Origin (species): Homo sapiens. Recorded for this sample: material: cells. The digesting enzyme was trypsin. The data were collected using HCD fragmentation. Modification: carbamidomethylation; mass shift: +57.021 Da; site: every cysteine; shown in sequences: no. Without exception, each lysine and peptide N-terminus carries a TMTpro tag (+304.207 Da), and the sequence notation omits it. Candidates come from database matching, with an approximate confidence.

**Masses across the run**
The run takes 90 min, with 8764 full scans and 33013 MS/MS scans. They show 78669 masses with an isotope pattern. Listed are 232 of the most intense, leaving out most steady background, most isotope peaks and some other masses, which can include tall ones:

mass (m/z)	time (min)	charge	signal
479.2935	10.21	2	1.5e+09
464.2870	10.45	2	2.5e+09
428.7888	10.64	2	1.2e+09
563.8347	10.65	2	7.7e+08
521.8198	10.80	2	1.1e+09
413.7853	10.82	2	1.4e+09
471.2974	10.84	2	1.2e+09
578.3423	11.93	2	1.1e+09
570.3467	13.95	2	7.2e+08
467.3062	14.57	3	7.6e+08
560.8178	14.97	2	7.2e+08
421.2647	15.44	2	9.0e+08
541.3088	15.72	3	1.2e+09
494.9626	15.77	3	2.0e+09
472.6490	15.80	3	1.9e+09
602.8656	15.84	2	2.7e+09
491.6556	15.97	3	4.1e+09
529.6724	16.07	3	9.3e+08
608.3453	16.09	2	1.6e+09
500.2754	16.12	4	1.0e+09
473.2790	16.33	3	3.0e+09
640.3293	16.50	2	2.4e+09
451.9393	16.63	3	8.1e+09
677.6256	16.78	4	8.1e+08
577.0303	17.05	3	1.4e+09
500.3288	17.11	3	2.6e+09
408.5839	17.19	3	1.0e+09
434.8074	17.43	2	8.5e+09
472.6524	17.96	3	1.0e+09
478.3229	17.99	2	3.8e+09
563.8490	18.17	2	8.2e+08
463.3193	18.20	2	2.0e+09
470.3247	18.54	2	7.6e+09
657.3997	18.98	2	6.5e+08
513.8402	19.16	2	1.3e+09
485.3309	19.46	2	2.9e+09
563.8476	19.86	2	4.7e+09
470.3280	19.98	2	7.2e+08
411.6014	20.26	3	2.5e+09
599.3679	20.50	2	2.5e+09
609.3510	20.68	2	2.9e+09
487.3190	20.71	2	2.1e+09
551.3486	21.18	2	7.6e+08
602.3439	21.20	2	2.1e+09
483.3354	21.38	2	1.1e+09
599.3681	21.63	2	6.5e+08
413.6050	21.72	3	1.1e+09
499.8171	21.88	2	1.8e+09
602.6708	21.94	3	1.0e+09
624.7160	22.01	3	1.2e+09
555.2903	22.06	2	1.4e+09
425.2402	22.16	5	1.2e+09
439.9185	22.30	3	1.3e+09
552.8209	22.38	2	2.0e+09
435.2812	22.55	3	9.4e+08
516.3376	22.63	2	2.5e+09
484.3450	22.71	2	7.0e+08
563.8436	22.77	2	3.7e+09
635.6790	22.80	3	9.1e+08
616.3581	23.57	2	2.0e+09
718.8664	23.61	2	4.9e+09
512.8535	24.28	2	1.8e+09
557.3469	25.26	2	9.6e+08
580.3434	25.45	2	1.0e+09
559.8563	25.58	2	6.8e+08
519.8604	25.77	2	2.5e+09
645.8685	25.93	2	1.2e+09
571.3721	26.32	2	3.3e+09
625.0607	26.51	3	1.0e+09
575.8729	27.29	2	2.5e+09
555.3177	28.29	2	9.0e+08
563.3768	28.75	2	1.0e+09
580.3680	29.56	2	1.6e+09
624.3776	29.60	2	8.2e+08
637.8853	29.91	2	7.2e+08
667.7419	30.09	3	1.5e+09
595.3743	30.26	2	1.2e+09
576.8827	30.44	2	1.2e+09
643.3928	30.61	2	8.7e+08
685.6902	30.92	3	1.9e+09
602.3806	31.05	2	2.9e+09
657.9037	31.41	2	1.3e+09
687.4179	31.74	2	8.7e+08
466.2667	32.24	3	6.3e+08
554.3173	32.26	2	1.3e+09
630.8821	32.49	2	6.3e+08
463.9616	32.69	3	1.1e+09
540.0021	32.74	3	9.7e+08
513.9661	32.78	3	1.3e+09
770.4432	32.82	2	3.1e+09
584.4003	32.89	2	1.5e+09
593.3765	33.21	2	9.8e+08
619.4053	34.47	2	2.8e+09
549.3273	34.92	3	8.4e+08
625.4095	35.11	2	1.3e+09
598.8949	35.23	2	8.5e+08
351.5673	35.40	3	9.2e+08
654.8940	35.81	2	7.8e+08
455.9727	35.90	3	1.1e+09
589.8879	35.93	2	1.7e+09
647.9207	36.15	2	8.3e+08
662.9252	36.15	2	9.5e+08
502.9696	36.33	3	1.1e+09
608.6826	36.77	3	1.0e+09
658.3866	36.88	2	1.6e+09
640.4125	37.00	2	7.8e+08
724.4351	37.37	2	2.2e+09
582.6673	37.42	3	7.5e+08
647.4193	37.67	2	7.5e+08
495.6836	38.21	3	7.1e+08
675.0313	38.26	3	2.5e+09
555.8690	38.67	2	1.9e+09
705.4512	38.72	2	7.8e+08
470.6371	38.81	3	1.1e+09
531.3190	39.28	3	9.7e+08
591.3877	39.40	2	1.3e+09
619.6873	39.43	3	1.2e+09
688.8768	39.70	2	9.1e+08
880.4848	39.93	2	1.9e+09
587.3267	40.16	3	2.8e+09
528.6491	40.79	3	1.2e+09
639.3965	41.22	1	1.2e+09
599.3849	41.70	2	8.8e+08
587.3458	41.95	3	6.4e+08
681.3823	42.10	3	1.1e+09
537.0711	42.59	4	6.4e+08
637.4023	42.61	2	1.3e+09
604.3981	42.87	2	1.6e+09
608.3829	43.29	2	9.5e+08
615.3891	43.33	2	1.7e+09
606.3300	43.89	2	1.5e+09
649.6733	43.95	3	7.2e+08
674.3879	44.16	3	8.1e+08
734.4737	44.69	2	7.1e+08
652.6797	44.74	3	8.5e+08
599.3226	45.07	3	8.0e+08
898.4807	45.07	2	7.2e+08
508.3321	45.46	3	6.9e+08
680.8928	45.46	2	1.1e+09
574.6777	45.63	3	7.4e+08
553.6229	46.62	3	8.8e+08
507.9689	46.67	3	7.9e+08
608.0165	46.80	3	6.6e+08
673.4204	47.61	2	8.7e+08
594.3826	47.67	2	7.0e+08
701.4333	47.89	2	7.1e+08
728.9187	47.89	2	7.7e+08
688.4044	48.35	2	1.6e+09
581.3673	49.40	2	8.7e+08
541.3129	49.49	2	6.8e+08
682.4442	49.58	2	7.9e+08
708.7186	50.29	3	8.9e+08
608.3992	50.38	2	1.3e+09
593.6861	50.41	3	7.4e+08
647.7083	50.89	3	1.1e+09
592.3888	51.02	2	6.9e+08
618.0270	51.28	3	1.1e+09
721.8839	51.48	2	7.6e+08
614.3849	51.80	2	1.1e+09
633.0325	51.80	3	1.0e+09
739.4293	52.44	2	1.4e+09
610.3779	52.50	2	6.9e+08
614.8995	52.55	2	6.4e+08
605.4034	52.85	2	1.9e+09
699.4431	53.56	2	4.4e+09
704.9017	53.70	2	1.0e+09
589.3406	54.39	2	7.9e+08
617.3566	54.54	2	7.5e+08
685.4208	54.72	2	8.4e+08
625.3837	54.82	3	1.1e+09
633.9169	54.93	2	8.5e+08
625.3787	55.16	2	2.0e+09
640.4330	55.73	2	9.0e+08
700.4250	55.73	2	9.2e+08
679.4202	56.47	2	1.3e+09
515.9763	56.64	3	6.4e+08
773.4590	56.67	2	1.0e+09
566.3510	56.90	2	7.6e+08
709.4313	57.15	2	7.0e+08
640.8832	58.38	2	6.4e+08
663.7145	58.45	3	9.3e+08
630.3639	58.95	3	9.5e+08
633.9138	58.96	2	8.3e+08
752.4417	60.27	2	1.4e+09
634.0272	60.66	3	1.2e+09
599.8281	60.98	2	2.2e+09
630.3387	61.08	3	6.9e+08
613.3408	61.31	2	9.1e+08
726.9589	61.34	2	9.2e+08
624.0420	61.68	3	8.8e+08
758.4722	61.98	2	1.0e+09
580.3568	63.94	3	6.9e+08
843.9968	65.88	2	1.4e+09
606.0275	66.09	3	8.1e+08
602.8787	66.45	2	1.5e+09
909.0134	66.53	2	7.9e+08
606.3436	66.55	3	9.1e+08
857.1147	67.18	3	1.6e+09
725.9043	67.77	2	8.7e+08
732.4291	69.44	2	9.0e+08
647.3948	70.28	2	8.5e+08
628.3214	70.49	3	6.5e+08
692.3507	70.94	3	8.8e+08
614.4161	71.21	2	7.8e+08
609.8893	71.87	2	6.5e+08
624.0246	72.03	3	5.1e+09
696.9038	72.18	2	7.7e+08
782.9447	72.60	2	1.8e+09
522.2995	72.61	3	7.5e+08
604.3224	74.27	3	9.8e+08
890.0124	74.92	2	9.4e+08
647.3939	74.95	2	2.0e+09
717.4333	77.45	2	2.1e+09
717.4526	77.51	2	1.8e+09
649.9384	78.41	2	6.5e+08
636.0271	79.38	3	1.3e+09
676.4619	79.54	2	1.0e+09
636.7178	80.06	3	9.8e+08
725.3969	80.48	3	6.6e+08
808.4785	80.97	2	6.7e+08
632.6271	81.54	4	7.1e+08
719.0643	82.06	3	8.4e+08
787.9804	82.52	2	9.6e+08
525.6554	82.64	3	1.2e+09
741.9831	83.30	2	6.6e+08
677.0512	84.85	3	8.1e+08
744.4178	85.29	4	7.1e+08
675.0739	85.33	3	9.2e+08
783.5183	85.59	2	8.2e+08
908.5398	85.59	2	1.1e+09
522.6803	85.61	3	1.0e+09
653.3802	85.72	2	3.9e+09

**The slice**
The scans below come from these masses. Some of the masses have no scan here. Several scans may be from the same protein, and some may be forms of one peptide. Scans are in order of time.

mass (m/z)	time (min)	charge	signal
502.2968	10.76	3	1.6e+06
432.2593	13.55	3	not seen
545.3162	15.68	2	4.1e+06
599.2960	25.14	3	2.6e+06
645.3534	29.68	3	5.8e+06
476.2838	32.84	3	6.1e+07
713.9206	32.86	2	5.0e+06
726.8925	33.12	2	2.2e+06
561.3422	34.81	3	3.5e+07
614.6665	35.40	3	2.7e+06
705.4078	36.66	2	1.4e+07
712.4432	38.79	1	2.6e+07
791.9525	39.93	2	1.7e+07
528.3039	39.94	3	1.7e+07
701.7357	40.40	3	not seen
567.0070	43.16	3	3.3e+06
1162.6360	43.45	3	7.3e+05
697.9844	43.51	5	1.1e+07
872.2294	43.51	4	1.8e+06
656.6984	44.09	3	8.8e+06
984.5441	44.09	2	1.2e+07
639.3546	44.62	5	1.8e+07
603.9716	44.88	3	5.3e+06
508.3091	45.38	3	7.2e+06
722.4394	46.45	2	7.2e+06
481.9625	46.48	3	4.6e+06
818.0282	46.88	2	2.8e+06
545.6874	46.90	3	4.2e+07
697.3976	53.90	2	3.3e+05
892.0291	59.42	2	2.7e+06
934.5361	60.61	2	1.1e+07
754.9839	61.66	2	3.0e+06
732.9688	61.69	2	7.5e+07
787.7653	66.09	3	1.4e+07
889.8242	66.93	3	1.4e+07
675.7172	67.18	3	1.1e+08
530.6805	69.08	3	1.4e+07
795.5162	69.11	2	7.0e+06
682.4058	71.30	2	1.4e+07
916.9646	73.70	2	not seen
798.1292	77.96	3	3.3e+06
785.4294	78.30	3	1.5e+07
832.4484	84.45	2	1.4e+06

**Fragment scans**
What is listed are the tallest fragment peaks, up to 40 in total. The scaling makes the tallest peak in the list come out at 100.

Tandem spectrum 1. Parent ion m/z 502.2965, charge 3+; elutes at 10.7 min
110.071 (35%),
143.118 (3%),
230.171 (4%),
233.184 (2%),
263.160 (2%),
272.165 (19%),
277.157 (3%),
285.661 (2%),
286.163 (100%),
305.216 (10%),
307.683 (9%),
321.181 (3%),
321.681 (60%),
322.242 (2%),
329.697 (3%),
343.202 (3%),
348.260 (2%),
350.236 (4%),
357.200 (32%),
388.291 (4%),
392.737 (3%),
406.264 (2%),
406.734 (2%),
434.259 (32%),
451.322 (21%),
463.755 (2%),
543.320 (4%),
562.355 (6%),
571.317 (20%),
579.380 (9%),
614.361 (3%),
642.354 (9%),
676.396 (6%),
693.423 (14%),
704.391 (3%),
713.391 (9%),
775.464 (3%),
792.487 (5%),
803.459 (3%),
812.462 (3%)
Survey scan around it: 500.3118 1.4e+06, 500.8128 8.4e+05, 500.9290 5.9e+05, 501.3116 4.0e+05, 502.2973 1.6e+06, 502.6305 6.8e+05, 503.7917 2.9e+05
Best match: EHAAVNQK (prob. 0.99)
From: Tubulin epsilon chain (TUBE1, Q9UJT0)
Annotation:
* 110.07 = imm(H)
* 277.16 = b2-H2O++
* 286.16 = b2++
* 305.22 = tag ion
* 321.68 = b3++
* 357.20 = b4++
* 406.26 = a1+
* 406.73 = b5++
* 434.26 = b1+
* 451.32 = y1+
* 463.76 = b6++
* 543.32 = a2+
* 562.36 = y2-NH3+
* 571.32 = b2+
* 579.38 = y2+
* 614.36 = a3+
* 642.35 = b3+
* 676.40 = y3-NH3+
* 693.42 = y3+
* 713.39 = b4+
* 775.46 = y4-NH3+
* 792.49 = y4+
* 812.46 = b5+

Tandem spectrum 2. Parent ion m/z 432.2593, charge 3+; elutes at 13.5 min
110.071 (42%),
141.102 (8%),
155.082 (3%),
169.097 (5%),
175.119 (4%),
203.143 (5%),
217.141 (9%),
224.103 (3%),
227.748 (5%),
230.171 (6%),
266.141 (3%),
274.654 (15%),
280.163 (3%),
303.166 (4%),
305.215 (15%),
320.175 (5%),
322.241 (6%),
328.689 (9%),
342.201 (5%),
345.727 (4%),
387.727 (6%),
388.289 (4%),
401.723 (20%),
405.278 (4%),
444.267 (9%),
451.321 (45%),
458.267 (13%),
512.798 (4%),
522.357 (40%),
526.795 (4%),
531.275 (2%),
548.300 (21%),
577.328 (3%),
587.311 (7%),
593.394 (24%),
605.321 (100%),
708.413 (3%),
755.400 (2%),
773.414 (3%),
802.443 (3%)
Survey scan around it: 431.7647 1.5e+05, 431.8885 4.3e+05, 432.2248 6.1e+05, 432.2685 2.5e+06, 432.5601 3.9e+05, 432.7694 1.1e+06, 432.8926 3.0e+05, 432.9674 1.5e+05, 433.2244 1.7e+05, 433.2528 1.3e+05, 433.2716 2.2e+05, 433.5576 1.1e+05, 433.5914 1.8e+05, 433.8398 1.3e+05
Best match: QDGPAAK (prob. 0.99)
From: G-patch domain and KOW motifs-containing protein (GPKOW, Q92917)
Annotation:
* 141.10 = int(PA-CO)
* 155.08 = int(GP)
* 169.10 = int(PA)
* 305.22 = tag ion
* 345.73 = y4++
* 405.28 = a1+
* 451.32 = y1+
* 522.36 = y2+
* 531.28 = b2-NH3+
* 548.30 = b2+
* 577.33 = a3+
* 587.31 = b3-H2O+
* 593.39 = y3+
* 605.32 = b3+
* 755.40 = b5-H2O+
* 773.41 = b5+

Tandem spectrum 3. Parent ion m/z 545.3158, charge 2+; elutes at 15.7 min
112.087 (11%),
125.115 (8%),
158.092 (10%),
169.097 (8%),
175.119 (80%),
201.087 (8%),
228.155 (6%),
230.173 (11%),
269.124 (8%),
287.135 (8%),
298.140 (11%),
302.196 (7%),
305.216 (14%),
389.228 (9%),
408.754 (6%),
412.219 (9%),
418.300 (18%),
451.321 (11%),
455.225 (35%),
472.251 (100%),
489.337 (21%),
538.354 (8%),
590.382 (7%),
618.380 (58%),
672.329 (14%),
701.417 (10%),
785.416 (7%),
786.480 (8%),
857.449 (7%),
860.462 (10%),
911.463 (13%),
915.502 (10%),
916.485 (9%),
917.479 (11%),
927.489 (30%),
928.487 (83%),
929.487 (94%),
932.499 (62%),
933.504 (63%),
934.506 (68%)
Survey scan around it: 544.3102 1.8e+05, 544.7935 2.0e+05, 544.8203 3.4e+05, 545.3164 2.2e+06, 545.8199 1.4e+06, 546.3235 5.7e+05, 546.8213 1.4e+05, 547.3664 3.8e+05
Best match: LAEPAER (prob. 0.98)
From: La-related protein 4B (LARP4B, Q92615) (or a close relative)
Annotation:
* 112.09 = imm(R-NH3)
* 158.09 = y1-NH3+
* 175.12 = y1+
* 287.14 = y2-NH3+
* 298.14 = int(AEP)
* 305.22 = tag ion
* 418.30 = b1+
* 455.23 = y4-NH3+
* 472.25 = y4+
* 489.34 = b2+
* 590.38 = a3+
* 618.38 = b3+
* 672.33 = y6+
* 786.48 = b5+
* 915.50 = b6+

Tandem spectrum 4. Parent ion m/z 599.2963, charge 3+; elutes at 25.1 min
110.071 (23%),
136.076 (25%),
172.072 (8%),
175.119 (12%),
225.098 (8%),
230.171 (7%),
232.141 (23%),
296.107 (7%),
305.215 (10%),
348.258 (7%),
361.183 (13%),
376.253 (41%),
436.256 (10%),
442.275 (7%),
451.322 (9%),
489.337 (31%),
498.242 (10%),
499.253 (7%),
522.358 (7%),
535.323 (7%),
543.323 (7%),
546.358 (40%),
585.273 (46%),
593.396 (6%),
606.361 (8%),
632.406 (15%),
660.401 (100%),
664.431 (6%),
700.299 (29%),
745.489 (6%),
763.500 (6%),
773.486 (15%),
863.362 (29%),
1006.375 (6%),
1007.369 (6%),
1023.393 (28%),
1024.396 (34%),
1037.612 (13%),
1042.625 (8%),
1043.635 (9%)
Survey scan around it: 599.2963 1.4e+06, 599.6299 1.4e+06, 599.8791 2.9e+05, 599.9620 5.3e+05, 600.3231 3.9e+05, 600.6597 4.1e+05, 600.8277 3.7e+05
Best match: ALGNICYDSHEGR (prob. 0.99)
From: Rap1 GTPase-GDP dissociation stimulator 1 (RAP1GDS1, P52306)
Annotation:
* 110.07 = imm(H)
* 136.08 = imm(Y)
* 172.07 = int(GN)
* 175.12 = y1+
* 225.10 = int(SH)
* 232.14 = y2+
* 305.22 = tag ion
* 348.26 = a1+
* 361.18 = y3+
* 376.25 = b1+
* 489.34 = b2+
* 498.24 = y4+
* 546.36 = b3+
* 585.27 = y5+
* 632.41 = a4+
* 660.40 = b4+
* 700.30 = y6+
* 745.49 = a5+
* 773.49 = b5+
* 863.36 = y7+
* 1006.38 = y8-NH3+
* 1023.39 = y8+
* 1024.40 = y8+ iso1

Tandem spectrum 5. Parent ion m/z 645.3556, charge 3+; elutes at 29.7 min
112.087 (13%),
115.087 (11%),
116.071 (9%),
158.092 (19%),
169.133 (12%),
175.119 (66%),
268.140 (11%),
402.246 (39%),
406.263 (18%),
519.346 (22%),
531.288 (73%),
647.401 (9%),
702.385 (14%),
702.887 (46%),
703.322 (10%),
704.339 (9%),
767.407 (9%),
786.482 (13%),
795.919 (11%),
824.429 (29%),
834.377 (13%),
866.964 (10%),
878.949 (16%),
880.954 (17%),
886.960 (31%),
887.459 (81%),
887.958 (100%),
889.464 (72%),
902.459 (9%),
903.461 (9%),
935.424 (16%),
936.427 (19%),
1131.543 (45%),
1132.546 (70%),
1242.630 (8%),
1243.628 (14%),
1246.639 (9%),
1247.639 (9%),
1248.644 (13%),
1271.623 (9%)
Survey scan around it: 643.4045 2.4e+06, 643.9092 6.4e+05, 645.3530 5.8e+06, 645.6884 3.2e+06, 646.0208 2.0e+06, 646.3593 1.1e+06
Best match: TIQRPVTMGDEGGLR (prob. 0.99)
From: Helicase-like transcription factor (HLTF, Q14527)
Annotation:
* 112.09 = imm(R-NH3)
* 158.09 = y1-NH3+
* 175.12 = y1+
* 402.25 = y4+
* 406.26 = b1+
* 519.35 = b2+
* 531.29 = y5+
* 647.40 = b3+
* 702.39 = b10++
* 786.48 = b4-NH3+
* 834.38 = y8+
* 935.42 = y9+
* 936.43 = y9+ iso1
* 1131.54 = y11+

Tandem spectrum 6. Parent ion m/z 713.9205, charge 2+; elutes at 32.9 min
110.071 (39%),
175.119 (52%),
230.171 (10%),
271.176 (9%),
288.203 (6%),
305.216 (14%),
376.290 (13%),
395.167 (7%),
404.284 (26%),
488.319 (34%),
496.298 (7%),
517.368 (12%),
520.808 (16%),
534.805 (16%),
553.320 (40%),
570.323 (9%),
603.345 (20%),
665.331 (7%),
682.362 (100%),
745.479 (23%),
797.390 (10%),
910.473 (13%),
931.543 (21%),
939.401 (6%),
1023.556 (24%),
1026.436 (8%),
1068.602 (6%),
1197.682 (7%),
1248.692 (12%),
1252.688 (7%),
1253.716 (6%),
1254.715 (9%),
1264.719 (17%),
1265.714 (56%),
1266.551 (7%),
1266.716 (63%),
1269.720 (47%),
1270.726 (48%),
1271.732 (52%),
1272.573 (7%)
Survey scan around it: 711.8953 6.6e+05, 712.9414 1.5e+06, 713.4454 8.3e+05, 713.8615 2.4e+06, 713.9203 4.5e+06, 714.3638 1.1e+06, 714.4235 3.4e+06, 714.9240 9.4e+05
Best match: VILDEGHAIR (prob. 0.99)
From: Helicase-like transcription factor (HLTF, Q14527)
Annotation:
* 110.07 = imm(H)
* 175.12 = y1+
* 271.18 = y2-NH3+
* 288.20 = y2+
* 305.22 = tag ion
* 376.29 = a1+
* 395.17 = int(EGHA)
* 404.28 = b1+
* 496.30 = y4+
* 517.37 = b2+
* 534.81 = b7++
* 553.32 = y5+
* 570.32 = b8++
* 665.33 = y6-NH3+
* 682.36 = y6+
* 745.48 = b4+
* 797.39 = y7+
* 910.47 = y8+
* 931.54 = b6+
* 1023.56 = y9+
* 1068.60 = b7+

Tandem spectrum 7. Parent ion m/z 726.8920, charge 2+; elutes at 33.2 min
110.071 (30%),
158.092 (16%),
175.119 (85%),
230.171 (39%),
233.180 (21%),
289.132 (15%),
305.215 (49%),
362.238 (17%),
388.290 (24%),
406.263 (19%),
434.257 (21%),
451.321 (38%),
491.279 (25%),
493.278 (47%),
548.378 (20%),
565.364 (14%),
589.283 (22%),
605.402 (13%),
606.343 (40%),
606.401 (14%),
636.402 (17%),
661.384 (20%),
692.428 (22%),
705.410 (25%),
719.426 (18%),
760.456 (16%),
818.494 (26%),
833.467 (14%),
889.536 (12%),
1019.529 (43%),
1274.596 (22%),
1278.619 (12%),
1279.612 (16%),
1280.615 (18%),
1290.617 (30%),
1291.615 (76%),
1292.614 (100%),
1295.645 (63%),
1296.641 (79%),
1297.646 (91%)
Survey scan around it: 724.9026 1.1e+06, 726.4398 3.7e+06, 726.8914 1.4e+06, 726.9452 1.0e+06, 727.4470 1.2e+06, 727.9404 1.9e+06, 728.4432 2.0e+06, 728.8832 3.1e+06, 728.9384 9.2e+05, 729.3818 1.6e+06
Best match: EATLNNSLMR (prob. 0.99)
From: Kinesin-like protein KIF13B (KIF13B, Q9NQT8)
Annotation:
* 158.09 = y1-NH3+
* 175.12 = y1+
* 289.13 = y2-NH3+
* 305.22 = tag ion
* 406.26 = a1+
* 434.26 = b1+
* 606.34 = b3+
* 719.43 = b4+
* 833.47 = b5+
* 1019.53 = y9+

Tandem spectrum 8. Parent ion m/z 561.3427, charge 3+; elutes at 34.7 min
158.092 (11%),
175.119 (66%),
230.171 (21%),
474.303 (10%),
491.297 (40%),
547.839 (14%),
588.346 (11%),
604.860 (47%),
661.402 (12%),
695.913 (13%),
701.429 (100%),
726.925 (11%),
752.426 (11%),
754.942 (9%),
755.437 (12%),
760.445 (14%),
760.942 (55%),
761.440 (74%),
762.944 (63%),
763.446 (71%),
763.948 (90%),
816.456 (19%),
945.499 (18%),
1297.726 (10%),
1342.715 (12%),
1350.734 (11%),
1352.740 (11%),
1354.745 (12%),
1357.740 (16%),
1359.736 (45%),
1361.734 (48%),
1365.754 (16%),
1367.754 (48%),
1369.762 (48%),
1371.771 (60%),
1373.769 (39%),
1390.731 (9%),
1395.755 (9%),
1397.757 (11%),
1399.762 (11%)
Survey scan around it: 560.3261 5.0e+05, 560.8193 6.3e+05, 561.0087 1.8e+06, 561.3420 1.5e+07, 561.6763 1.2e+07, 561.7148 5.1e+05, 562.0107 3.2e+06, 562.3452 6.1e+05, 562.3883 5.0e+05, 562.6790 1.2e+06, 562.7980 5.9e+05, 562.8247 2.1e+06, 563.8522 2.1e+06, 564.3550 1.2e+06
Best match: KEDINLSVR (prob. 0.99)
From: Pachytene checkpoint protein 2 homolog (TRIP13, Q15645)
Annotation:
* 158.09 = y1-NH3+
* 175.12 = y1+
* 474.30 = y4+
* 491.30 = b3++
* 547.84 = b4++
* 588.35 = y5+
* 604.86 = b5++
* 661.40 = b6++
* 695.91 = b7-H2O++
* 701.43 = y6+
* 816.46 = y7+
* 945.50 = y8+

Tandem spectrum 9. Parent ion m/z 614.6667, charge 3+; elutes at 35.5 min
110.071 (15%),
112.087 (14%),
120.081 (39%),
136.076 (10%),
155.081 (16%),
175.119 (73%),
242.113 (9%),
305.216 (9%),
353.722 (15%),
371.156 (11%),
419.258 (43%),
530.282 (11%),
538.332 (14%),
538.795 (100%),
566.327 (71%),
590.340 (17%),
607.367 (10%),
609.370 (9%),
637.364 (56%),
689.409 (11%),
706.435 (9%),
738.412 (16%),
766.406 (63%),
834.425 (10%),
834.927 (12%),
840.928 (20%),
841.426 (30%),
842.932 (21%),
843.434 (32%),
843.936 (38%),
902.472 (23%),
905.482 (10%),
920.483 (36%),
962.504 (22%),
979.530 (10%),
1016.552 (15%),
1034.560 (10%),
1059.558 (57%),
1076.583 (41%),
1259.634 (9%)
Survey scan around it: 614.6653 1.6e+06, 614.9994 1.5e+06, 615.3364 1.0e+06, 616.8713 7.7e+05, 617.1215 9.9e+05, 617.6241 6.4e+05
Best match: NFAEPGSEVYLRR (prob. 0.99)
From: Glycogen debranching enzyme (AGL, P35573)
Annotation:
* 112.09 = imm(R-NH3)
* 120.08 = imm(F)
* 136.08 = imm(Y)
* 155.08 = int(PG)
* 175.12 = y1+
* 242.11 = int(PGS)
* 305.22 = tag ion
* 353.72 = y5++
* 371.16 = int(EPGS)
* 419.26 = b1+
* 530.28 = y9-NH3++
* 538.33 = a2+
* 538.80 = y9++
* 566.33 = b2+
* 590.34 = y4-NH3+
* 607.37 = y4+
* 609.37 = a3+
* 637.36 = b3+
* 689.41 = y5-NH3+
* 706.44 = y5+
* 738.41 = a4+
* 766.41 = b4+
* 902.47 = b6-H2O+
* 905.48 = y7-NH3+
* 920.48 = b6+
* 962.50 = y8-NH3+
* 979.53 = y8+
* 1059.56 = y9-NH3+
* 1076.58 = y9+
* 1259.63 = y11-NH3+

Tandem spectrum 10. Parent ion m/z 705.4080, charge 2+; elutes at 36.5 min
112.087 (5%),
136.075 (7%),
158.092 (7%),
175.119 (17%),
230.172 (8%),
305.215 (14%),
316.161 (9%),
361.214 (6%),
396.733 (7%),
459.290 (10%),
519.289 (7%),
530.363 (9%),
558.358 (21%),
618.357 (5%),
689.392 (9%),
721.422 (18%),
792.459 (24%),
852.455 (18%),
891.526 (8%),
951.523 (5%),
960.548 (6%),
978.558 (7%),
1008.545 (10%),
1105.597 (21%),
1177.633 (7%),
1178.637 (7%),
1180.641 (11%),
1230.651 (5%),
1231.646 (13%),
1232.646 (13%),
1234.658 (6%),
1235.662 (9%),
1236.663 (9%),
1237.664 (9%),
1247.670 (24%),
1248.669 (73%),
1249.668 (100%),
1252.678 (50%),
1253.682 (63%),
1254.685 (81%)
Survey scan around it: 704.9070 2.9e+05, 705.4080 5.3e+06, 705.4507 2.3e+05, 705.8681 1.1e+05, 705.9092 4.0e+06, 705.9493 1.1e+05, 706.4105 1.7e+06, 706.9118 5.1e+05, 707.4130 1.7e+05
Best match: PGVYAVSVTGR (prob. 0.99)
From: Transcription elongation factor SPT4 (SUPT4H1, P63272)
Annotation:
* 112.09 = imm(R-NH3)
* 136.08 = imm(Y)
* 158.09 = y1-NH3+
* 175.12 = y1+
* 305.22 = tag ion
* 316.16 = y3-NH3+
* 459.29 = b2+
* 519.29 = y5+
* 530.36 = a3+
* 558.36 = b3+
* 618.36 = y6+
* 689.39 = y7+
* 721.42 = b4+
* 792.46 = b5+
* 852.46 = y8+
* 891.53 = b6+
* 951.52 = y9+
* 960.55 = b7-H2O+
* 978.56 = b7+
* 1008.55 = y10+

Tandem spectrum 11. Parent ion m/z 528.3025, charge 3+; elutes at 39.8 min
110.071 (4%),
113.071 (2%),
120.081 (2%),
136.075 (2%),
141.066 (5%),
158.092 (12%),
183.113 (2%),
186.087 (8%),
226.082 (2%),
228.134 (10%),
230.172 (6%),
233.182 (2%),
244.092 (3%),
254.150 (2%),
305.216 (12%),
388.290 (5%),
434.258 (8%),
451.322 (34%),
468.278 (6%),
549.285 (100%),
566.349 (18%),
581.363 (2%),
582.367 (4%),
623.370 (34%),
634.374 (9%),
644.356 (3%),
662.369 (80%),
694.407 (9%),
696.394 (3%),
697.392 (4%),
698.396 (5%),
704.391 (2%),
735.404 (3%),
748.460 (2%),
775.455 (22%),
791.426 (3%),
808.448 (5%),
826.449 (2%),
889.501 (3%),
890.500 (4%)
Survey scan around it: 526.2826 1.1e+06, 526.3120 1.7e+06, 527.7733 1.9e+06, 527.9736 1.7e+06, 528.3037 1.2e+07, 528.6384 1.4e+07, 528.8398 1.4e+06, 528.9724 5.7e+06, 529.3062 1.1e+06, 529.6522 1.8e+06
Best match: EDILNAGDK (prob. 0.99)
From: Non-structural maintenance of chromosomes element 4 homolog A (NSMCE4A, Q9NXX6)
Annotation:
* 158.09 = int(NA-CO)
* 186.09 = int(NA)
* 228.13 = int(LN)
* 244.09 = int(AGD)
* 305.22 = tag ion
* 434.26 = b1+
* 451.32 = y1+
* 549.29 = b2+
* 566.35 = y2+
* 623.37 = y3+
* 634.37 = a3+
* 644.36 = b3-H2O+
* 662.37 = b3+
* 694.41 = y4+
* 775.46 = b4+
* 791.43 = y5-NH3+
* 808.45 = y5+
* 889.50 = b5+

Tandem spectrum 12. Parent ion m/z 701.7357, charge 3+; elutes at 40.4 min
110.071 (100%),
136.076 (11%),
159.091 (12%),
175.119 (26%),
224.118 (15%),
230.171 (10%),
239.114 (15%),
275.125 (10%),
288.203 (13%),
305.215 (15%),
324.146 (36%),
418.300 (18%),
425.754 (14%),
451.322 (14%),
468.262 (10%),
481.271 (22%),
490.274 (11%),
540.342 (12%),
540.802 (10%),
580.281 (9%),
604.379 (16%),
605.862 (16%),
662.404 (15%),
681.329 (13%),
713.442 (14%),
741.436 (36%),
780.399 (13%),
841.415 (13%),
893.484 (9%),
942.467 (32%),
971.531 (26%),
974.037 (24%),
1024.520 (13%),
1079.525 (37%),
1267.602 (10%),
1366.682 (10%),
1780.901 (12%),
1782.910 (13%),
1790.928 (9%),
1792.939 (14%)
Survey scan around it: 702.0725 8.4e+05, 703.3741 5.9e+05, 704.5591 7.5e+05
Best match: KVNEMIVTGQYGR (prob. 0.99)
From: Large ribosomal subunit protein bL21m (MRPL21, Q7Z2W9)
Annotation:
* 136.08 = imm(Y)
* 175.12 = y1+
* 305.22 = tag ion
* 540.34 = b4++
* 580.28 = y5+
* 605.86 = b5++
* 662.40 = b6++
* 681.33 = y6+
* 780.40 = y7+
* 893.48 = y8+
* 1024.52 = y9+
* 1267.60 = y11+
* 1366.68 = y12+

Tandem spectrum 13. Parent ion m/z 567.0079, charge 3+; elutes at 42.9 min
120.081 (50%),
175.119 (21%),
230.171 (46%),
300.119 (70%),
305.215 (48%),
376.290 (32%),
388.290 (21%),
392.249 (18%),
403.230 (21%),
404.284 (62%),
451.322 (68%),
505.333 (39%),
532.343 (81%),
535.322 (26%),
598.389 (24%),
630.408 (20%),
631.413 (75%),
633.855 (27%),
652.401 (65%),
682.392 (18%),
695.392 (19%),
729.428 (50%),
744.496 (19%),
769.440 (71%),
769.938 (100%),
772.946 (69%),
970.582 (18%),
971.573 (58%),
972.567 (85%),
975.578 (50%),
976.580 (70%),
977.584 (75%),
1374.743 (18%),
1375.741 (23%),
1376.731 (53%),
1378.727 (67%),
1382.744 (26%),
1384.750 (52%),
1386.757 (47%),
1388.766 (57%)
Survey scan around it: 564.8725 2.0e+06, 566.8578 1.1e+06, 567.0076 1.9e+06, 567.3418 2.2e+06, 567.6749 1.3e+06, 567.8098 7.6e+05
Best match: SLFPVRDEK (prob. 0.90)
From: Kinesin-like protein KIF13B (KIF13B, Q9NQT8)
Annotation:
* 120.08 = imm(F)
* 305.22 = tag ion
* 392.25 = b1+
* 451.32 = y1+
* 505.33 = b2+
* 652.40 = b3+
* 695.39 = y3+

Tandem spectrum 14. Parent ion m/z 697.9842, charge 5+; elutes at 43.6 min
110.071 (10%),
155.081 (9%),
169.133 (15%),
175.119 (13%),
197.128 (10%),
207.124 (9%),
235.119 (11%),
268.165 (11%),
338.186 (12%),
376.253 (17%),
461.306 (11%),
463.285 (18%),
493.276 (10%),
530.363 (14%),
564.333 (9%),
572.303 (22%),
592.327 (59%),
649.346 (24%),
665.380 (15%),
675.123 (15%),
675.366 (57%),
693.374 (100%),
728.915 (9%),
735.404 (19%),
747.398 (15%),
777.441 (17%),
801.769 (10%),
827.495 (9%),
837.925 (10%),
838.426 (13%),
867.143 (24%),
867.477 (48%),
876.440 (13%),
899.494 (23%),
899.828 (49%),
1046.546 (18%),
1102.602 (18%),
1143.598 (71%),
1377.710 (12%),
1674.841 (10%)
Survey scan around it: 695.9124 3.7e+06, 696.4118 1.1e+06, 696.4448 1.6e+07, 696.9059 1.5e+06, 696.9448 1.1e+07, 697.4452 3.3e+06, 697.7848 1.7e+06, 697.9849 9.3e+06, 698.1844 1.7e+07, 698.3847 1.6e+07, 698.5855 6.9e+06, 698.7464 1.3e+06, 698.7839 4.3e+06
Best match: ASETPPPVAQPKPEAPHPGLETTLQER (prob. 0.99)
From: Coiled-coil and C2 domain-containing protein 1A (CC2D1A, Q6P1N0)
Annotation:
* 110.07 = imm(H)
* 155.08 = int(PG)
* 169.13 = int(PV-CO)
* 175.12 = y1+
* 197.13 = int(PV)
* 207.12 = int(PH-CO)
* 235.12 = int(PH)
* 268.17 = int(PVA)
* 376.25 = b1+
* 463.29 = b2+
* 493.28 = int(PPVAQ)
* 530.36 = int(PK)
* 564.33 = a3+
* 572.30 = y10++
* 592.33 = b3+
* 665.38 = a4+
* 675.37 = b4-H2O+
* 693.37 = b4+
* 735.40 = y17+++
* 747.40 = y6+
* 801.77 = y19+++
* 827.50 = int(PKPEA)
* 837.93 = y15++
* 838.43 = y15++ iso1
* 867.14 = y21+++
* 867.48 = y21+++ iso1
* 876.44 = y7+
* 899.49 = y22+++
* 899.83 = y22+++ iso1
* 1046.55 = y9+
* 1102.60 = y17++
* 1143.60 = y10+
* 1377.71 = y12+
* 1674.84 = y15+

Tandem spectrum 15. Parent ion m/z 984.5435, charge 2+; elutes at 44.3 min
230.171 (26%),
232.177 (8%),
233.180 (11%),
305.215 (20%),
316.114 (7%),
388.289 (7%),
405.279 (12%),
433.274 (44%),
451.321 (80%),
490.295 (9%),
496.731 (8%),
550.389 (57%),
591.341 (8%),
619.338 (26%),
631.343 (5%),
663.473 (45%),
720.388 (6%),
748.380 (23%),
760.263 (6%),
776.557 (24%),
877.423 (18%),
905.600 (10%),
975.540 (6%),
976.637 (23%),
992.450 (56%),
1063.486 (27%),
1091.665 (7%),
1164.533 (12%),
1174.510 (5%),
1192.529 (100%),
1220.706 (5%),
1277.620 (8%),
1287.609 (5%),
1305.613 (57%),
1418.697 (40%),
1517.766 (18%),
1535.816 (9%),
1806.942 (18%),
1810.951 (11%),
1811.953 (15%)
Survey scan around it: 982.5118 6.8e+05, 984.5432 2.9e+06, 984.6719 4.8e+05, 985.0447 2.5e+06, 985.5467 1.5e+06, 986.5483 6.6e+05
Best match: QGEEEDAEIIVK (prob. 0.99)
From: Poly(U)-binding-splicing factor PUF60 (PUF60, Q9UHX1)
Annotation:
* 305.22 = tag ion
* 316.11 = int(GEE)
* 405.28 = a1+
* 433.27 = b1+
* 451.32 = y1+
* 490.30 = b2+
* 550.39 = y2+
* 591.34 = a3+
* 619.34 = b3+
* 663.47 = y3+
* 720.39 = a4+
* 748.38 = b4+
* 776.56 = y4+
* 877.42 = b5+
* 905.60 = y5+
* 975.54 = p-H2O++
* 976.64 = y6+
* 992.45 = b6+
* 1063.49 = b7+
* 1091.67 = y7+
* 1164.53 = a8+
* 1174.51 = b8-H2O+
* 1192.53 = b8+
* 1220.71 = y8+
* 1277.62 = a9+
* 1287.61 = b9-H2O+
* 1305.61 = b9+
* 1418.70 = b10+
* 1517.77 = b11+
* 1535.82 = y11+

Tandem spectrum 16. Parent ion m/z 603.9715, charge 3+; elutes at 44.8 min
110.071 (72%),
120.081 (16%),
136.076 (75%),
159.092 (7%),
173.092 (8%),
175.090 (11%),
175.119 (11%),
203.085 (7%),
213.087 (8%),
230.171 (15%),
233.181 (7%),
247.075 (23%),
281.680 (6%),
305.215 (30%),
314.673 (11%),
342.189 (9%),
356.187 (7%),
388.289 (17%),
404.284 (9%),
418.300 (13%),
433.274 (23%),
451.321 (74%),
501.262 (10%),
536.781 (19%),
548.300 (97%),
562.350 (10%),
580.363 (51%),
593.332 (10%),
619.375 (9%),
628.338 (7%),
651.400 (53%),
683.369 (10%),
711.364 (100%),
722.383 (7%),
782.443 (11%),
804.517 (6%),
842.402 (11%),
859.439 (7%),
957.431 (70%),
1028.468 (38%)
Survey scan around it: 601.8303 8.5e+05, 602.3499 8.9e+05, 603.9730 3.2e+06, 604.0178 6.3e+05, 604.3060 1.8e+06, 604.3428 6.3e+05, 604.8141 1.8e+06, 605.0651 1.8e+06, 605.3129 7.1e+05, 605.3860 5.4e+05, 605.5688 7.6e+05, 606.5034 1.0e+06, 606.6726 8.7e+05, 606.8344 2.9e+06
Best match: QDYMDAMAEK (prob. 0.99)
From: PRKR-interacting protein 1 (PRKRIP1, Q9H875)
Annotation:
* 136.08 = imm(Y)
* 175.09 = int(AM-CO)
* 203.09 = int(AM)
* 247.08 = int(MD)
* 281.68 = y2-H2O++
* 305.22 = tag ion
* 433.27 = b1+
* 451.32 = y1+
* 548.30 = b2+
* 562.35 = y2-H2O+
* 580.36 = y2+
* 651.40 = y3+
* 683.37 = a3+
* 711.36 = b3+
* 782.44 = y4+
* 842.40 = b4+
* 957.43 = b5+
* 1028.47 = b6+

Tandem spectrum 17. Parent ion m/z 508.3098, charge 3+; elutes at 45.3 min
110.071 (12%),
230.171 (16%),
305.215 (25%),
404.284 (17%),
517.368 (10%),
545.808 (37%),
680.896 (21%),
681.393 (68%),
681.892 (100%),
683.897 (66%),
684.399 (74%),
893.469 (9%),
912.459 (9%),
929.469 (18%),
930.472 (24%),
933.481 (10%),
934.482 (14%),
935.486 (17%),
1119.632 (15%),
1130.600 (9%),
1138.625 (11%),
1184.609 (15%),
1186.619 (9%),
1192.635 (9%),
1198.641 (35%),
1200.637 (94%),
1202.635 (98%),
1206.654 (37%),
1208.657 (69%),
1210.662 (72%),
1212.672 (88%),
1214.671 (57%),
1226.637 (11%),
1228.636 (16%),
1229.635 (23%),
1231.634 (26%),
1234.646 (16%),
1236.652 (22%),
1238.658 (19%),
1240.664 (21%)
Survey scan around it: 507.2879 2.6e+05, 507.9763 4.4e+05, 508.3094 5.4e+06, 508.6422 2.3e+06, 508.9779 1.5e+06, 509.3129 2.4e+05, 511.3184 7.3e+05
Best match: unknown

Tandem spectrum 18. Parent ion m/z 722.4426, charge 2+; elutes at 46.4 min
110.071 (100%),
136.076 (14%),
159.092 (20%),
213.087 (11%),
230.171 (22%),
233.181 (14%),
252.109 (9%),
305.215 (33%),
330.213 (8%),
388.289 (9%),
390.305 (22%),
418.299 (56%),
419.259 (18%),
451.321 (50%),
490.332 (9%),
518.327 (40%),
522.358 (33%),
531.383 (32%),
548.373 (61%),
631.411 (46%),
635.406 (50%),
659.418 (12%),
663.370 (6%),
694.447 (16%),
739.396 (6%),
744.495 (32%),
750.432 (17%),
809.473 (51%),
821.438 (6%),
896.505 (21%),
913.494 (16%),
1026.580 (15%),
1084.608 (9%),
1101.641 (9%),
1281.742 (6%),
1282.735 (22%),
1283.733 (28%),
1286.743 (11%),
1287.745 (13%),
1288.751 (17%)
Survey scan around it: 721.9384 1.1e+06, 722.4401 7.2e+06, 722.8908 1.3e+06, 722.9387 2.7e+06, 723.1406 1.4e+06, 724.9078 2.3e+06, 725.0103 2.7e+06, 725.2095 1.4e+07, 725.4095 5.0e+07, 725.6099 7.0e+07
Best match: LLYDSPK (prob. 0.99)
From: MAP kinase-activated protein kinase 3 (MAPKAPK3, Q16644)
Annotation:
* 136.08 = imm(Y)
* 305.22 = tag ion
* 390.31 = a1+
* 418.30 = b1+
* 451.32 = y1+
* 531.38 = b2+
* 548.37 = y2+
* 635.41 = y3+
* 694.45 = b3+
* 750.43 = y4+
* 809.47 = b4+
* 896.51 = b5+
* 913.49 = y5+
* 1026.58 = y6+
Looks chimeric with: NVIIWGNHSSTQYPDVNHAK (4+), giving b2+ 518.33, y2+ 522.36, b3+ 631.41, y3+ 659.42, b4+ 744.50, y7+ 1084.61, b7+ 1101.64

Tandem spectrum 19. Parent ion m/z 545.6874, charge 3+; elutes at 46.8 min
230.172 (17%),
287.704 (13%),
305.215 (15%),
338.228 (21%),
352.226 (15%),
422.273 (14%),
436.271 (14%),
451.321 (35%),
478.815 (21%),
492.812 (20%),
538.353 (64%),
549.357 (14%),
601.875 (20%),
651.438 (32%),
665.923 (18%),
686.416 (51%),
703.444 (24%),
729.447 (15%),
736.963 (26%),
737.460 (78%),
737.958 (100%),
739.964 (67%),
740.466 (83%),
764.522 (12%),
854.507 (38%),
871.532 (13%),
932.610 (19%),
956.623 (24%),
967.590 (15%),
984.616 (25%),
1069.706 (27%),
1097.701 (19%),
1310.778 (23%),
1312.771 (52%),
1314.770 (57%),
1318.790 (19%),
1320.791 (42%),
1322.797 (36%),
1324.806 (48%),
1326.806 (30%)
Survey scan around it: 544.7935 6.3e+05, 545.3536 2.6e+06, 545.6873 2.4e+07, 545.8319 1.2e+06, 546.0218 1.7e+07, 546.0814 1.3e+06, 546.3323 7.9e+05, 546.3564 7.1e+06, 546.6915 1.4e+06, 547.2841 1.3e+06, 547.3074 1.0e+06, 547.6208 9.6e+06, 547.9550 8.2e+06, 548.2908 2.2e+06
Best match: IREPALLSK (prob. 0.99)
From: Helicase-like transcription factor (HLTF, Q14527)
Annotation:
* 287.70 = b2++
* 305.22 = tag ion
* 352.23 = b3++
* 436.27 = b5++
* 451.32 = y1+
* 492.81 = b6++
* 538.35 = y2+
* 549.36 = b7++
* 651.44 = y3+
* 686.42 = b3-NH3+
* 703.44 = b3+
* 764.52 = y4+
* 854.51 = b5-NH3+
* 871.53 = b5+
* 932.61 = y6+
* 956.62 = a6+
* 967.59 = b6-NH3+
* 984.62 = b6+
* 1069.71 = a7+
* 1097.70 = b7+

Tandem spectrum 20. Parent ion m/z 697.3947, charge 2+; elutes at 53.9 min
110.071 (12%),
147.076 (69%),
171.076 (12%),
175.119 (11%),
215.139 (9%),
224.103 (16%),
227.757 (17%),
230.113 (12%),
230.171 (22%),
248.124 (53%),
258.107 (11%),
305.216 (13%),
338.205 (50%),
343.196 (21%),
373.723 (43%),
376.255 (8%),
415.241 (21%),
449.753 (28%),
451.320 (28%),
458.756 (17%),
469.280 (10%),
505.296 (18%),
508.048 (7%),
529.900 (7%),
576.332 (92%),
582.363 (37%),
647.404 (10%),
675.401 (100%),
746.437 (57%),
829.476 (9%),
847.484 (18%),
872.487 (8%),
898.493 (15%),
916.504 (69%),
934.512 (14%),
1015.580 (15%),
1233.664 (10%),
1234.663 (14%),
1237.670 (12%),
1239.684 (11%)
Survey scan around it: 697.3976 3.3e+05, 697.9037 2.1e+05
Best match: AEAVATSVLTQ (prob. 0.99)
From: Cyclic AMP-dependent transcription factor ATF-2 (ATF2, P15336) (or a close relative)
Annotation:
* 147.08 = y1+
* 215.14 = int(LT)
* 230.11 = y2-H2O+
* 248.12 = y2+
* 305.22 = tag ion
* 343.20 = y3-H2O+
* 376.26 = b1+
* 505.30 = b2+
* 576.33 = b3+
* 647.40 = a4+
* 675.40 = b4+
* 746.44 = b5+
* 829.48 = b6-H2O+
* 847.48 = b6+
* 916.50 = b7-H2O+
* 934.51 = b7+
* 1015.58 = b8-H2O+

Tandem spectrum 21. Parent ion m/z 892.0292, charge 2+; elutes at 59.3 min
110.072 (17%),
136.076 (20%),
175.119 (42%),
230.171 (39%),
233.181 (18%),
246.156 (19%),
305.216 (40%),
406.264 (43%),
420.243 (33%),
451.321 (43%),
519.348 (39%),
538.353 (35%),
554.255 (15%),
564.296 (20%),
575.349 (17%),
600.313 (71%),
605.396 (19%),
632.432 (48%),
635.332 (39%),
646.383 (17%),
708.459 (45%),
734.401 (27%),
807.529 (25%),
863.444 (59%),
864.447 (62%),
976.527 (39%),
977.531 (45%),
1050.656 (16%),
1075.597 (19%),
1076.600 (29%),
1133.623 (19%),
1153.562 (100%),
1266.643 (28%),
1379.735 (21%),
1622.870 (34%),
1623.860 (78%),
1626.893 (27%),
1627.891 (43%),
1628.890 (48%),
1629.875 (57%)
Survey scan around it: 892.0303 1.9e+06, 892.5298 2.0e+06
Best match: DGSAVEIVGLSK (prob. 0.99)
From: Glycogen debranching enzyme (AGL, P35573)
Annotation:
* 305.22 = tag ion
* 420.24 = b1+
* 451.32 = y1+
* 538.35 = y2+
* 564.30 = b3+
* 635.33 = b4+
* 708.46 = y4+
* 734.40 = b5+
* 807.53 = y5+
* 863.44 = b6+
* 864.45 = b6+ iso1
* 976.53 = b7+
* 977.53 = b7+ iso1
* 1075.60 = b8+

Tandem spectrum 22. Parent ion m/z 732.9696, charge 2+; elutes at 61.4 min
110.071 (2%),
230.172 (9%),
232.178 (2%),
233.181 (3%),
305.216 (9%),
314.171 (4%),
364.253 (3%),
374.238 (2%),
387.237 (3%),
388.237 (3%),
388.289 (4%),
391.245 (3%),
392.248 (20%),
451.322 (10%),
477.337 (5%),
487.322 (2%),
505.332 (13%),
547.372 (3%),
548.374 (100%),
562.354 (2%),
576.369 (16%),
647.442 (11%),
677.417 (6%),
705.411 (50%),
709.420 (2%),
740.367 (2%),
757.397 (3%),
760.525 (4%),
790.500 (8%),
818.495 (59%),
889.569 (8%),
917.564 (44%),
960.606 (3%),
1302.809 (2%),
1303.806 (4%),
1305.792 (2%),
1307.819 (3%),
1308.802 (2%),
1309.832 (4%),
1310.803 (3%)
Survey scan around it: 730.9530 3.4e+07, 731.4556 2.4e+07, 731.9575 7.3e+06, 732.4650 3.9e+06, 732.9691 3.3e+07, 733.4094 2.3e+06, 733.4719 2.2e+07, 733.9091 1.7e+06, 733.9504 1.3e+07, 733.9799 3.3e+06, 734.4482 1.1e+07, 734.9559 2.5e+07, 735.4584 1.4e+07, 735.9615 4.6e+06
Best match: SIAELVPK (prob. 0.99)
From: V-type proton ATPase subunit d 1 (ATP6V0D1, P61421)
Annotation:
* 305.22 = tag ion
* 314.17 = int(IAE)
* 364.25 = a1+
* 392.25 = b1+
* 451.32 = y1+
* 477.34 = a2+
* 487.32 = b2-H2O+
* 505.33 = b2+
* 548.37 = y2+
* 576.37 = b3+
* 647.44 = y3+
* 677.42 = a4+
* 705.41 = b4+
* 760.53 = y4+
* 790.50 = a5+
* 818.50 = b5+
* 889.57 = y5+
* 917.56 = b6+
* 960.61 = y6+

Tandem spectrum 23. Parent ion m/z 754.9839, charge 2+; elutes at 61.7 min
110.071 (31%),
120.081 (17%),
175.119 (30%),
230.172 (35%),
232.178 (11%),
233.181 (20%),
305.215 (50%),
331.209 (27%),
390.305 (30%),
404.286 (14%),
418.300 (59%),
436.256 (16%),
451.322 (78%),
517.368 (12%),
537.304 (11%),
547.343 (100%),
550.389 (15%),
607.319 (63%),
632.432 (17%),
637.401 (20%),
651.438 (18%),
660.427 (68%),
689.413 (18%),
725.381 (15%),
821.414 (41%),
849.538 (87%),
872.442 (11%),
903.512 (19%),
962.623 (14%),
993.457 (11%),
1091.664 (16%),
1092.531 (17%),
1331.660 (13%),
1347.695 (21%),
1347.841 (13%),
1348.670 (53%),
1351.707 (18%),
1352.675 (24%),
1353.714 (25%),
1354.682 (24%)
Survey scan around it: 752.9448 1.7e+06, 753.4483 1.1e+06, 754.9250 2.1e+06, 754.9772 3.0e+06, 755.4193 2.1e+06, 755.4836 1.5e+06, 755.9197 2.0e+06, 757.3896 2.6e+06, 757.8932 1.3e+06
Best match: IELPTTVK (prob. 0.99)
From: TGF-beta receptor type-1 (TGFBR1, P36897)
Annotation:
* 305.22 = tag ion
* 390.31 = a1+
* 418.30 = b1+
* 451.32 = y1+
* 547.34 = b2+
* 550.39 = y2+
* 632.43 = a3+
* 651.44 = y3+
* 660.43 = b3+
* 849.54 = y5+
* 962.62 = y6+
* 1091.66 = y7+
Looks chimeric with: LVGDVDFEGVR (2+), giving y1+ 175.12, y3+ 331.21, b2+ 517.37, y5+ 607.32, b4+ 689.41, y7+ 821.41, b6+ 903.51, y10+ 1092.53

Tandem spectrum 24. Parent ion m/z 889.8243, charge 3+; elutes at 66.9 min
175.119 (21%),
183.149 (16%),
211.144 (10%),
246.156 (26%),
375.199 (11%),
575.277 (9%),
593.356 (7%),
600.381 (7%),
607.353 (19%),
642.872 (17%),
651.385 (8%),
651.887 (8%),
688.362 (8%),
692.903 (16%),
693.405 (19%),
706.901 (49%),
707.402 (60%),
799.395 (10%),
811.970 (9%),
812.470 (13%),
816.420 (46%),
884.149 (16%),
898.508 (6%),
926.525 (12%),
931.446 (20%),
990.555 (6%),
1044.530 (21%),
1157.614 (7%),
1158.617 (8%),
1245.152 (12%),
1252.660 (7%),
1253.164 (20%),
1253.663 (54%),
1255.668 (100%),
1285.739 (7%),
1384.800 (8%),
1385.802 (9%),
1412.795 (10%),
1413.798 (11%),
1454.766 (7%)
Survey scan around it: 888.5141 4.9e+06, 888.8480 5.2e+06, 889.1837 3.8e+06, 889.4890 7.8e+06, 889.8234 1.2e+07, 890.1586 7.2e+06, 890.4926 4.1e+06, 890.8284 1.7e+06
Best match: VGRPSNIGQAQPIIDQLAEEAR with an M+1 precursor (prob. 0.65)
From: Poly(U)-binding-splicing factor PUF60 (PUF60, Q9UHX1), if the peptide is right
Annotation:
* 175.12 = y1+
* 183.15 = int(PI-CO)
* 211.14 = int(PI)
* 246.16 = y2+
* 375.20 = y3+
* 575.28 = y5+
* 600.38 = b3-NH3+
* 607.35 = b9++
* 642.87 = b10++
* 688.36 = y6+
* 706.90 = b11++
* 707.40 = b11++ iso1
* 799.40 = y7-NH3+
* 811.97 = b13++
* 812.47 = b13++ iso1
* 816.42 = y7+
* 898.51 = b6-NH3+
* 931.45 = y8+
* 1044.53 = y9+
* 1157.61 = y10+
* 1158.62 = y10+ iso1
* 1384.80 = a11+
* 1385.80 = a11+ iso1
* 1412.80 = b11+
* 1413.80 = b11+ iso1

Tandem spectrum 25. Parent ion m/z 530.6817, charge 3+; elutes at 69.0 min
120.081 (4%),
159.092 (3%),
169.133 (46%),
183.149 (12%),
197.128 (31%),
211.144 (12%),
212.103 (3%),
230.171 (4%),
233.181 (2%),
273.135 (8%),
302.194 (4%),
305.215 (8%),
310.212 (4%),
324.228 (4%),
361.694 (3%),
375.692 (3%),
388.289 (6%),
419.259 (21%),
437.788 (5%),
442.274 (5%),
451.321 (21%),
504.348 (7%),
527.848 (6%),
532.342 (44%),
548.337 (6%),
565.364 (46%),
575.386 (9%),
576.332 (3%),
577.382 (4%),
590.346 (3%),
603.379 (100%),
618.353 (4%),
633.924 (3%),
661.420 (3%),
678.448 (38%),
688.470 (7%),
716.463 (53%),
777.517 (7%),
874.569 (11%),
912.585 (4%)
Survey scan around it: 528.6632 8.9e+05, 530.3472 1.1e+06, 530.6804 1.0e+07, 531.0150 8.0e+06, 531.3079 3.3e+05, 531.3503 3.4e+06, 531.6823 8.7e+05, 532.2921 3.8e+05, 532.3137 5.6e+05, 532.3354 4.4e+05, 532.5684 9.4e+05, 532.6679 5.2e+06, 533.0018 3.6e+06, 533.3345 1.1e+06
Best match: NLAIPVINK (prob. 0.99)
From: Rap1 GTPase-GDP dissociation stimulator 1 (RAP1GDS1, P52306)
Annotation:
* 169.13 = int(PV-CO)
* 183.15 = int(IP-CO)
* 197.13 = int(PV)
* 211.14 = int(IP)
* 305.22 = tag ion
* 310.21 = int(IPV)
* 419.26 = b1+
* 437.79 = y5++
* 451.32 = y1+
* 504.35 = a2+
* 532.34 = b2+
* 548.34 = y2-NH3+
* 565.36 = y2+
* 575.39 = a3+
* 603.38 = b3+
* 661.42 = y3-NH3+
* 678.45 = y3+
* 688.47 = a4+
* 716.46 = b4+
* 777.52 = y4+
* 874.57 = y5+
* 912.59 = b6+

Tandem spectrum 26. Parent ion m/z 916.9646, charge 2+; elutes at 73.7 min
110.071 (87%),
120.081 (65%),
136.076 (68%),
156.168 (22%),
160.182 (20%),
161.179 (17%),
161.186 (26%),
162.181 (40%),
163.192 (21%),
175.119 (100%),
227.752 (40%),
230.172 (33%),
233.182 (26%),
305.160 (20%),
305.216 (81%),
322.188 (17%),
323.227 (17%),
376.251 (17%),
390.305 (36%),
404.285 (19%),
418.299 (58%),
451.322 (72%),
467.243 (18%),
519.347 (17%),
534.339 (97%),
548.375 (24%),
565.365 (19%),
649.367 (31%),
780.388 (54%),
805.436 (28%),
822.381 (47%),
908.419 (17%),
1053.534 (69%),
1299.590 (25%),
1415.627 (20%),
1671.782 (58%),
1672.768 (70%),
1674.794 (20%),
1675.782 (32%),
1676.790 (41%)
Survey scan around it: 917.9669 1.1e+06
Best match: LCSDFQEDIVFR (prob. 0.99)
From: Mitofusin-1 (MFN1, Q8IWA4)
Annotation:
* 120.08 = imm(F)
* 175.12 = y1+
* 305.16 = y2-NH3+
* 305.22 = tag ion
* 322.19 = y2+
* 390.31 = a1+
* 418.30 = b1+
* 534.34 = y4+
* 649.37 = y5+
* 780.39 = b4+
* 1053.53 = y8+
* 1299.59 = b8+
* 1415.63 = y11+

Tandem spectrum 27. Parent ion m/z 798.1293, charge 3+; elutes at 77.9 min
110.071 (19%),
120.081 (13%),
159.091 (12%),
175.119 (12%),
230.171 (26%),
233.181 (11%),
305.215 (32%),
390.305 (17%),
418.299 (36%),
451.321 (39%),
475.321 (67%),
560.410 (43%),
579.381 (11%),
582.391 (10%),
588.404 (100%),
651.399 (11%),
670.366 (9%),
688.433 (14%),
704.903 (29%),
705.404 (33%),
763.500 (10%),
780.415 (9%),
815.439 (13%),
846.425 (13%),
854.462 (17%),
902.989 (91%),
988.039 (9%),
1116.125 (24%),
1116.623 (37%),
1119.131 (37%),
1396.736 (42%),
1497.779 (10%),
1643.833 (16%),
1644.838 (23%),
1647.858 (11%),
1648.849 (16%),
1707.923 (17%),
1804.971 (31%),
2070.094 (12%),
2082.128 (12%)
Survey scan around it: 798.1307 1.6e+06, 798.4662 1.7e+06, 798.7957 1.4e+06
Best match: LGLPPLTPEQQEALQK and a sodium ion in place of a proton (+21.982 Da), position not fixed by the fragments (prob. 0.90)
From: Poly(U)-binding-splicing factor PUF60 (PUF60, Q9UHX1)
Annotation:
* 305.22 = tag ion
* 390.31 = a1+
* 418.30 = b1+
* 451.32 = y1+
* 475.32 = b2+
* 560.41 = a3+
* 579.38 = y2+
* 588.40 = b3+
* 763.50 = y4+
* 854.46 = y12++
* 902.99 = y13++
* 988.04 = y15++
* 1396.74 = y9+
* 1497.78 = y10+
* 1707.92 = y12+
* 1804.97 = y13+

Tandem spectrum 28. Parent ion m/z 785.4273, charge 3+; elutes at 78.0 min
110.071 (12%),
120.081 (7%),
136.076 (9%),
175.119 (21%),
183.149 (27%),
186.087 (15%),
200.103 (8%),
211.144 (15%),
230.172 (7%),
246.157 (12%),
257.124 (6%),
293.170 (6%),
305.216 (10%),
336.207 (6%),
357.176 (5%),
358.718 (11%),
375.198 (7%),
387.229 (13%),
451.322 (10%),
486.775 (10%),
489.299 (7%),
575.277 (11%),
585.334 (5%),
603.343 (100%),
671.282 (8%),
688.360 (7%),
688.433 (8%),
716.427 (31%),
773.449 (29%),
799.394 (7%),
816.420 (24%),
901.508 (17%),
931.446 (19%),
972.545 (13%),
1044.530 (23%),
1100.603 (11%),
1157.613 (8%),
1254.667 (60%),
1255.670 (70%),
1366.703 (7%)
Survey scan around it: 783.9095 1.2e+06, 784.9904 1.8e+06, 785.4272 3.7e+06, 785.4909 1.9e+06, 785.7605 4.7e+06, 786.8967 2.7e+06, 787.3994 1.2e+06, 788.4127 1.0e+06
Best match: PSNIGQAQPIIDQLAEEAR (prob. 0.99)
From: Poly(U)-binding-splicing factor PUF60 (PUF60, Q9UHX1)
Annotation:
* 175.12 = y1+
* 183.15 = int(PI-CO)
* 186.09 = int(GQ)
* 200.10 = int(QA)
* 211.14 = int(PI)
* 246.16 = y2+
* 257.12 = int(GQA)
* 305.22 = tag ion
* 357.18 = int(IDQ)
* 375.20 = y3+
* 489.30 = b2+
* 575.28 = y5+
* 585.33 = b3-H2O+
* 603.34 = b3+
* 688.36 = y6+
* 688.43 = a4+
* 716.43 = b4+
* 773.45 = b5+
* 799.39 = y7-NH3+
* 816.42 = y7+
* 901.51 = b6+
* 931.45 = y8+
* 972.55 = b7+
* 1044.53 = y9+
* 1100.60 = b8+
* 1157.61 = y10+
* 1254.67 = y11+
* 1255.67 = y11+ iso1

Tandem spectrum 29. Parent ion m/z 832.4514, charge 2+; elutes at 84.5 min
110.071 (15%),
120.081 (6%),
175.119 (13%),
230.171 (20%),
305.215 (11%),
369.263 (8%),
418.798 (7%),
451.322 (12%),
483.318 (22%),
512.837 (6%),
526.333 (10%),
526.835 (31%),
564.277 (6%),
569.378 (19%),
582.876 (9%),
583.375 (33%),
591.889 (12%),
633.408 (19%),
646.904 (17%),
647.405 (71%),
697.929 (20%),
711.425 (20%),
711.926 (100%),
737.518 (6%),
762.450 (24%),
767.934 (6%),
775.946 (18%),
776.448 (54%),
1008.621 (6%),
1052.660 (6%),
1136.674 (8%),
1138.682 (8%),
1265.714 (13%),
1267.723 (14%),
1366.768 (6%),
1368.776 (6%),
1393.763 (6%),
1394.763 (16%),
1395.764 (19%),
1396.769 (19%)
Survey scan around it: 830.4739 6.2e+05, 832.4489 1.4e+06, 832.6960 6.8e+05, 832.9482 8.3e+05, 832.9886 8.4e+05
Best match: unidentified

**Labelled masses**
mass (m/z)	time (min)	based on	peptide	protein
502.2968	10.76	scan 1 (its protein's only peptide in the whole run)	EHAAVNQK	TUBE1 (rests on one peptide)
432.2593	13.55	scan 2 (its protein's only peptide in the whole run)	QDGPAAK	GPKOW (rests on one peptide)
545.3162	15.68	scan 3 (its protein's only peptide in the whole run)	LAEPAER	LARP4B (or a close relative) (rests on one peptide)
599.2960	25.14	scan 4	ALGNICYDSHEGR	RAP1GDS1
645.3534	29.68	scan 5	TIQRPVTMGDEGGLR	HLTF
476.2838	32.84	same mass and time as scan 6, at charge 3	VILDEGHAIR	HLTF
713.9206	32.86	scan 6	VILDEGHAIR	HLTF
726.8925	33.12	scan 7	EATLNNSLMR	KIF13B
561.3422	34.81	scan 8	KEDINLSVR	TRIP13
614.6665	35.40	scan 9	NFAEPGSEVYLRR	AGL
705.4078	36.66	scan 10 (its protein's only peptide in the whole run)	PGVYAVSVTGR	SUPT4H1 (rests on one peptide)
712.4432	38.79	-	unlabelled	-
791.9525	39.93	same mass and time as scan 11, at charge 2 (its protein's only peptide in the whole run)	EDILNAGDK	NSMCE4A (rests on one peptide)
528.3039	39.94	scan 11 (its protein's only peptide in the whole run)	EDILNAGDK	NSMCE4A (rests on one peptide)
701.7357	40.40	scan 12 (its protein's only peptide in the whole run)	KVNEMIVTGQYGR	MRPL21 (rests on one peptide)
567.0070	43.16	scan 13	SLFPVRDEK	KIF13B
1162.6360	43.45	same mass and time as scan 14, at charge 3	ASETPPPVAQPKPEAPHPGLETTLQER	CC2D1A
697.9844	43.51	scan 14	ASETPPPVAQPKPEAPHPGLETTLQER	CC2D1A
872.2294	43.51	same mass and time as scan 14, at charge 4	ASETPPPVAQPKPEAPHPGLETTLQER	CC2D1A
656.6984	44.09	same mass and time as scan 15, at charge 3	QGEEEDAEIIVK	PUF60
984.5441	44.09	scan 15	QGEEEDAEIIVK	PUF60
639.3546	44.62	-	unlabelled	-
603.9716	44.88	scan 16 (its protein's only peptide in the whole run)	QDYMDAMAEK	PRKRIP1 (rests on one peptide)
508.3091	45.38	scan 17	unlabelled	-
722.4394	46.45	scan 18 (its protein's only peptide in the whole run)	LLYDSPK	MAPKAPK3 (rests on one peptide)
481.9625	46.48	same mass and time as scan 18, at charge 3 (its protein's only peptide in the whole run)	LLYDSPK	MAPKAPK3 (rests on one peptide)
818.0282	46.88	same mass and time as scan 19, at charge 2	IREPALLSK	HLTF
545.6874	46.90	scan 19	IREPALLSK	HLTF
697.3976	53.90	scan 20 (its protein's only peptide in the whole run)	AEAVATSVLTQ	ATF2 (or a close relative) (rests on one peptide)
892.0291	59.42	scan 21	DGSAVEIVGLSK	AGL
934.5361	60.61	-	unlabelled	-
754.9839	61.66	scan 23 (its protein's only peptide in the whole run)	IELPTTVK	TGFBR1 (rests on one peptide)
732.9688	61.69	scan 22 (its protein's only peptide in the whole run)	SIAELVPK	ATP6V0D1 (rests on one peptide)
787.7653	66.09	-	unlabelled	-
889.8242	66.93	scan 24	VGRPSNIGQAQPIIDQLAEEAR with an M+1 precursor (uncertain)	PUF60, if the peptide is right
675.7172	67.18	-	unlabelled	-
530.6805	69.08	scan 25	NLAIPVINK	RAP1GDS1
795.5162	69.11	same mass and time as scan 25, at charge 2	NLAIPVINK	RAP1GDS1
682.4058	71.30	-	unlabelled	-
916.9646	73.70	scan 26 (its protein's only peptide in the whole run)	LCSDFQEDIVFR	MFN1 (rests on one peptide)
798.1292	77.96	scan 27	LGLPPLTPEQQEALQK plus a sodium ion in place of a proton (+21.982 Da), site not determined	PUF60
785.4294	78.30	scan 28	PSNIGQAQPIIDQLAEEAR	PUF60
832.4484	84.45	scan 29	unlabelled	-

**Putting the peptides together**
- Scans 4 and 25: 2 peptides of Rap1 GTPase-GDP dissociation stimulator 1 (RAP1GDS1, P52306). These scans cover residues 112-124 and 387-395 of its 607 residues.
- Scans 5, 6 and 19: 3 peptides of Helicase-like transcription factor (HLTF, Q14527). These scans cover residues 515-523, 554-563 and 617-631 of its 1009 residues.
- Scans 7 and 13: 2 peptides of Kinesin-like protein KIF13B (KIF13B, Q9NQT8). These scans cover residues 676-685 and 1467-1475 of its 1826 residues.
- Scans 9 and 21: 2 peptides of Glycogen debranching enzyme (AGL, P35573). These scans cover residues 470-482 and 1280-1291 of its 1532 residues.
- Scans 15, 27 and 28: 3 peptides of Poly(U)-binding-splicing factor PUF60 (PUF60, Q9UHX1). These scans cover residues 54-69, 205-223 and 503-514 of its 559 residues. Scan 24 may belong here too.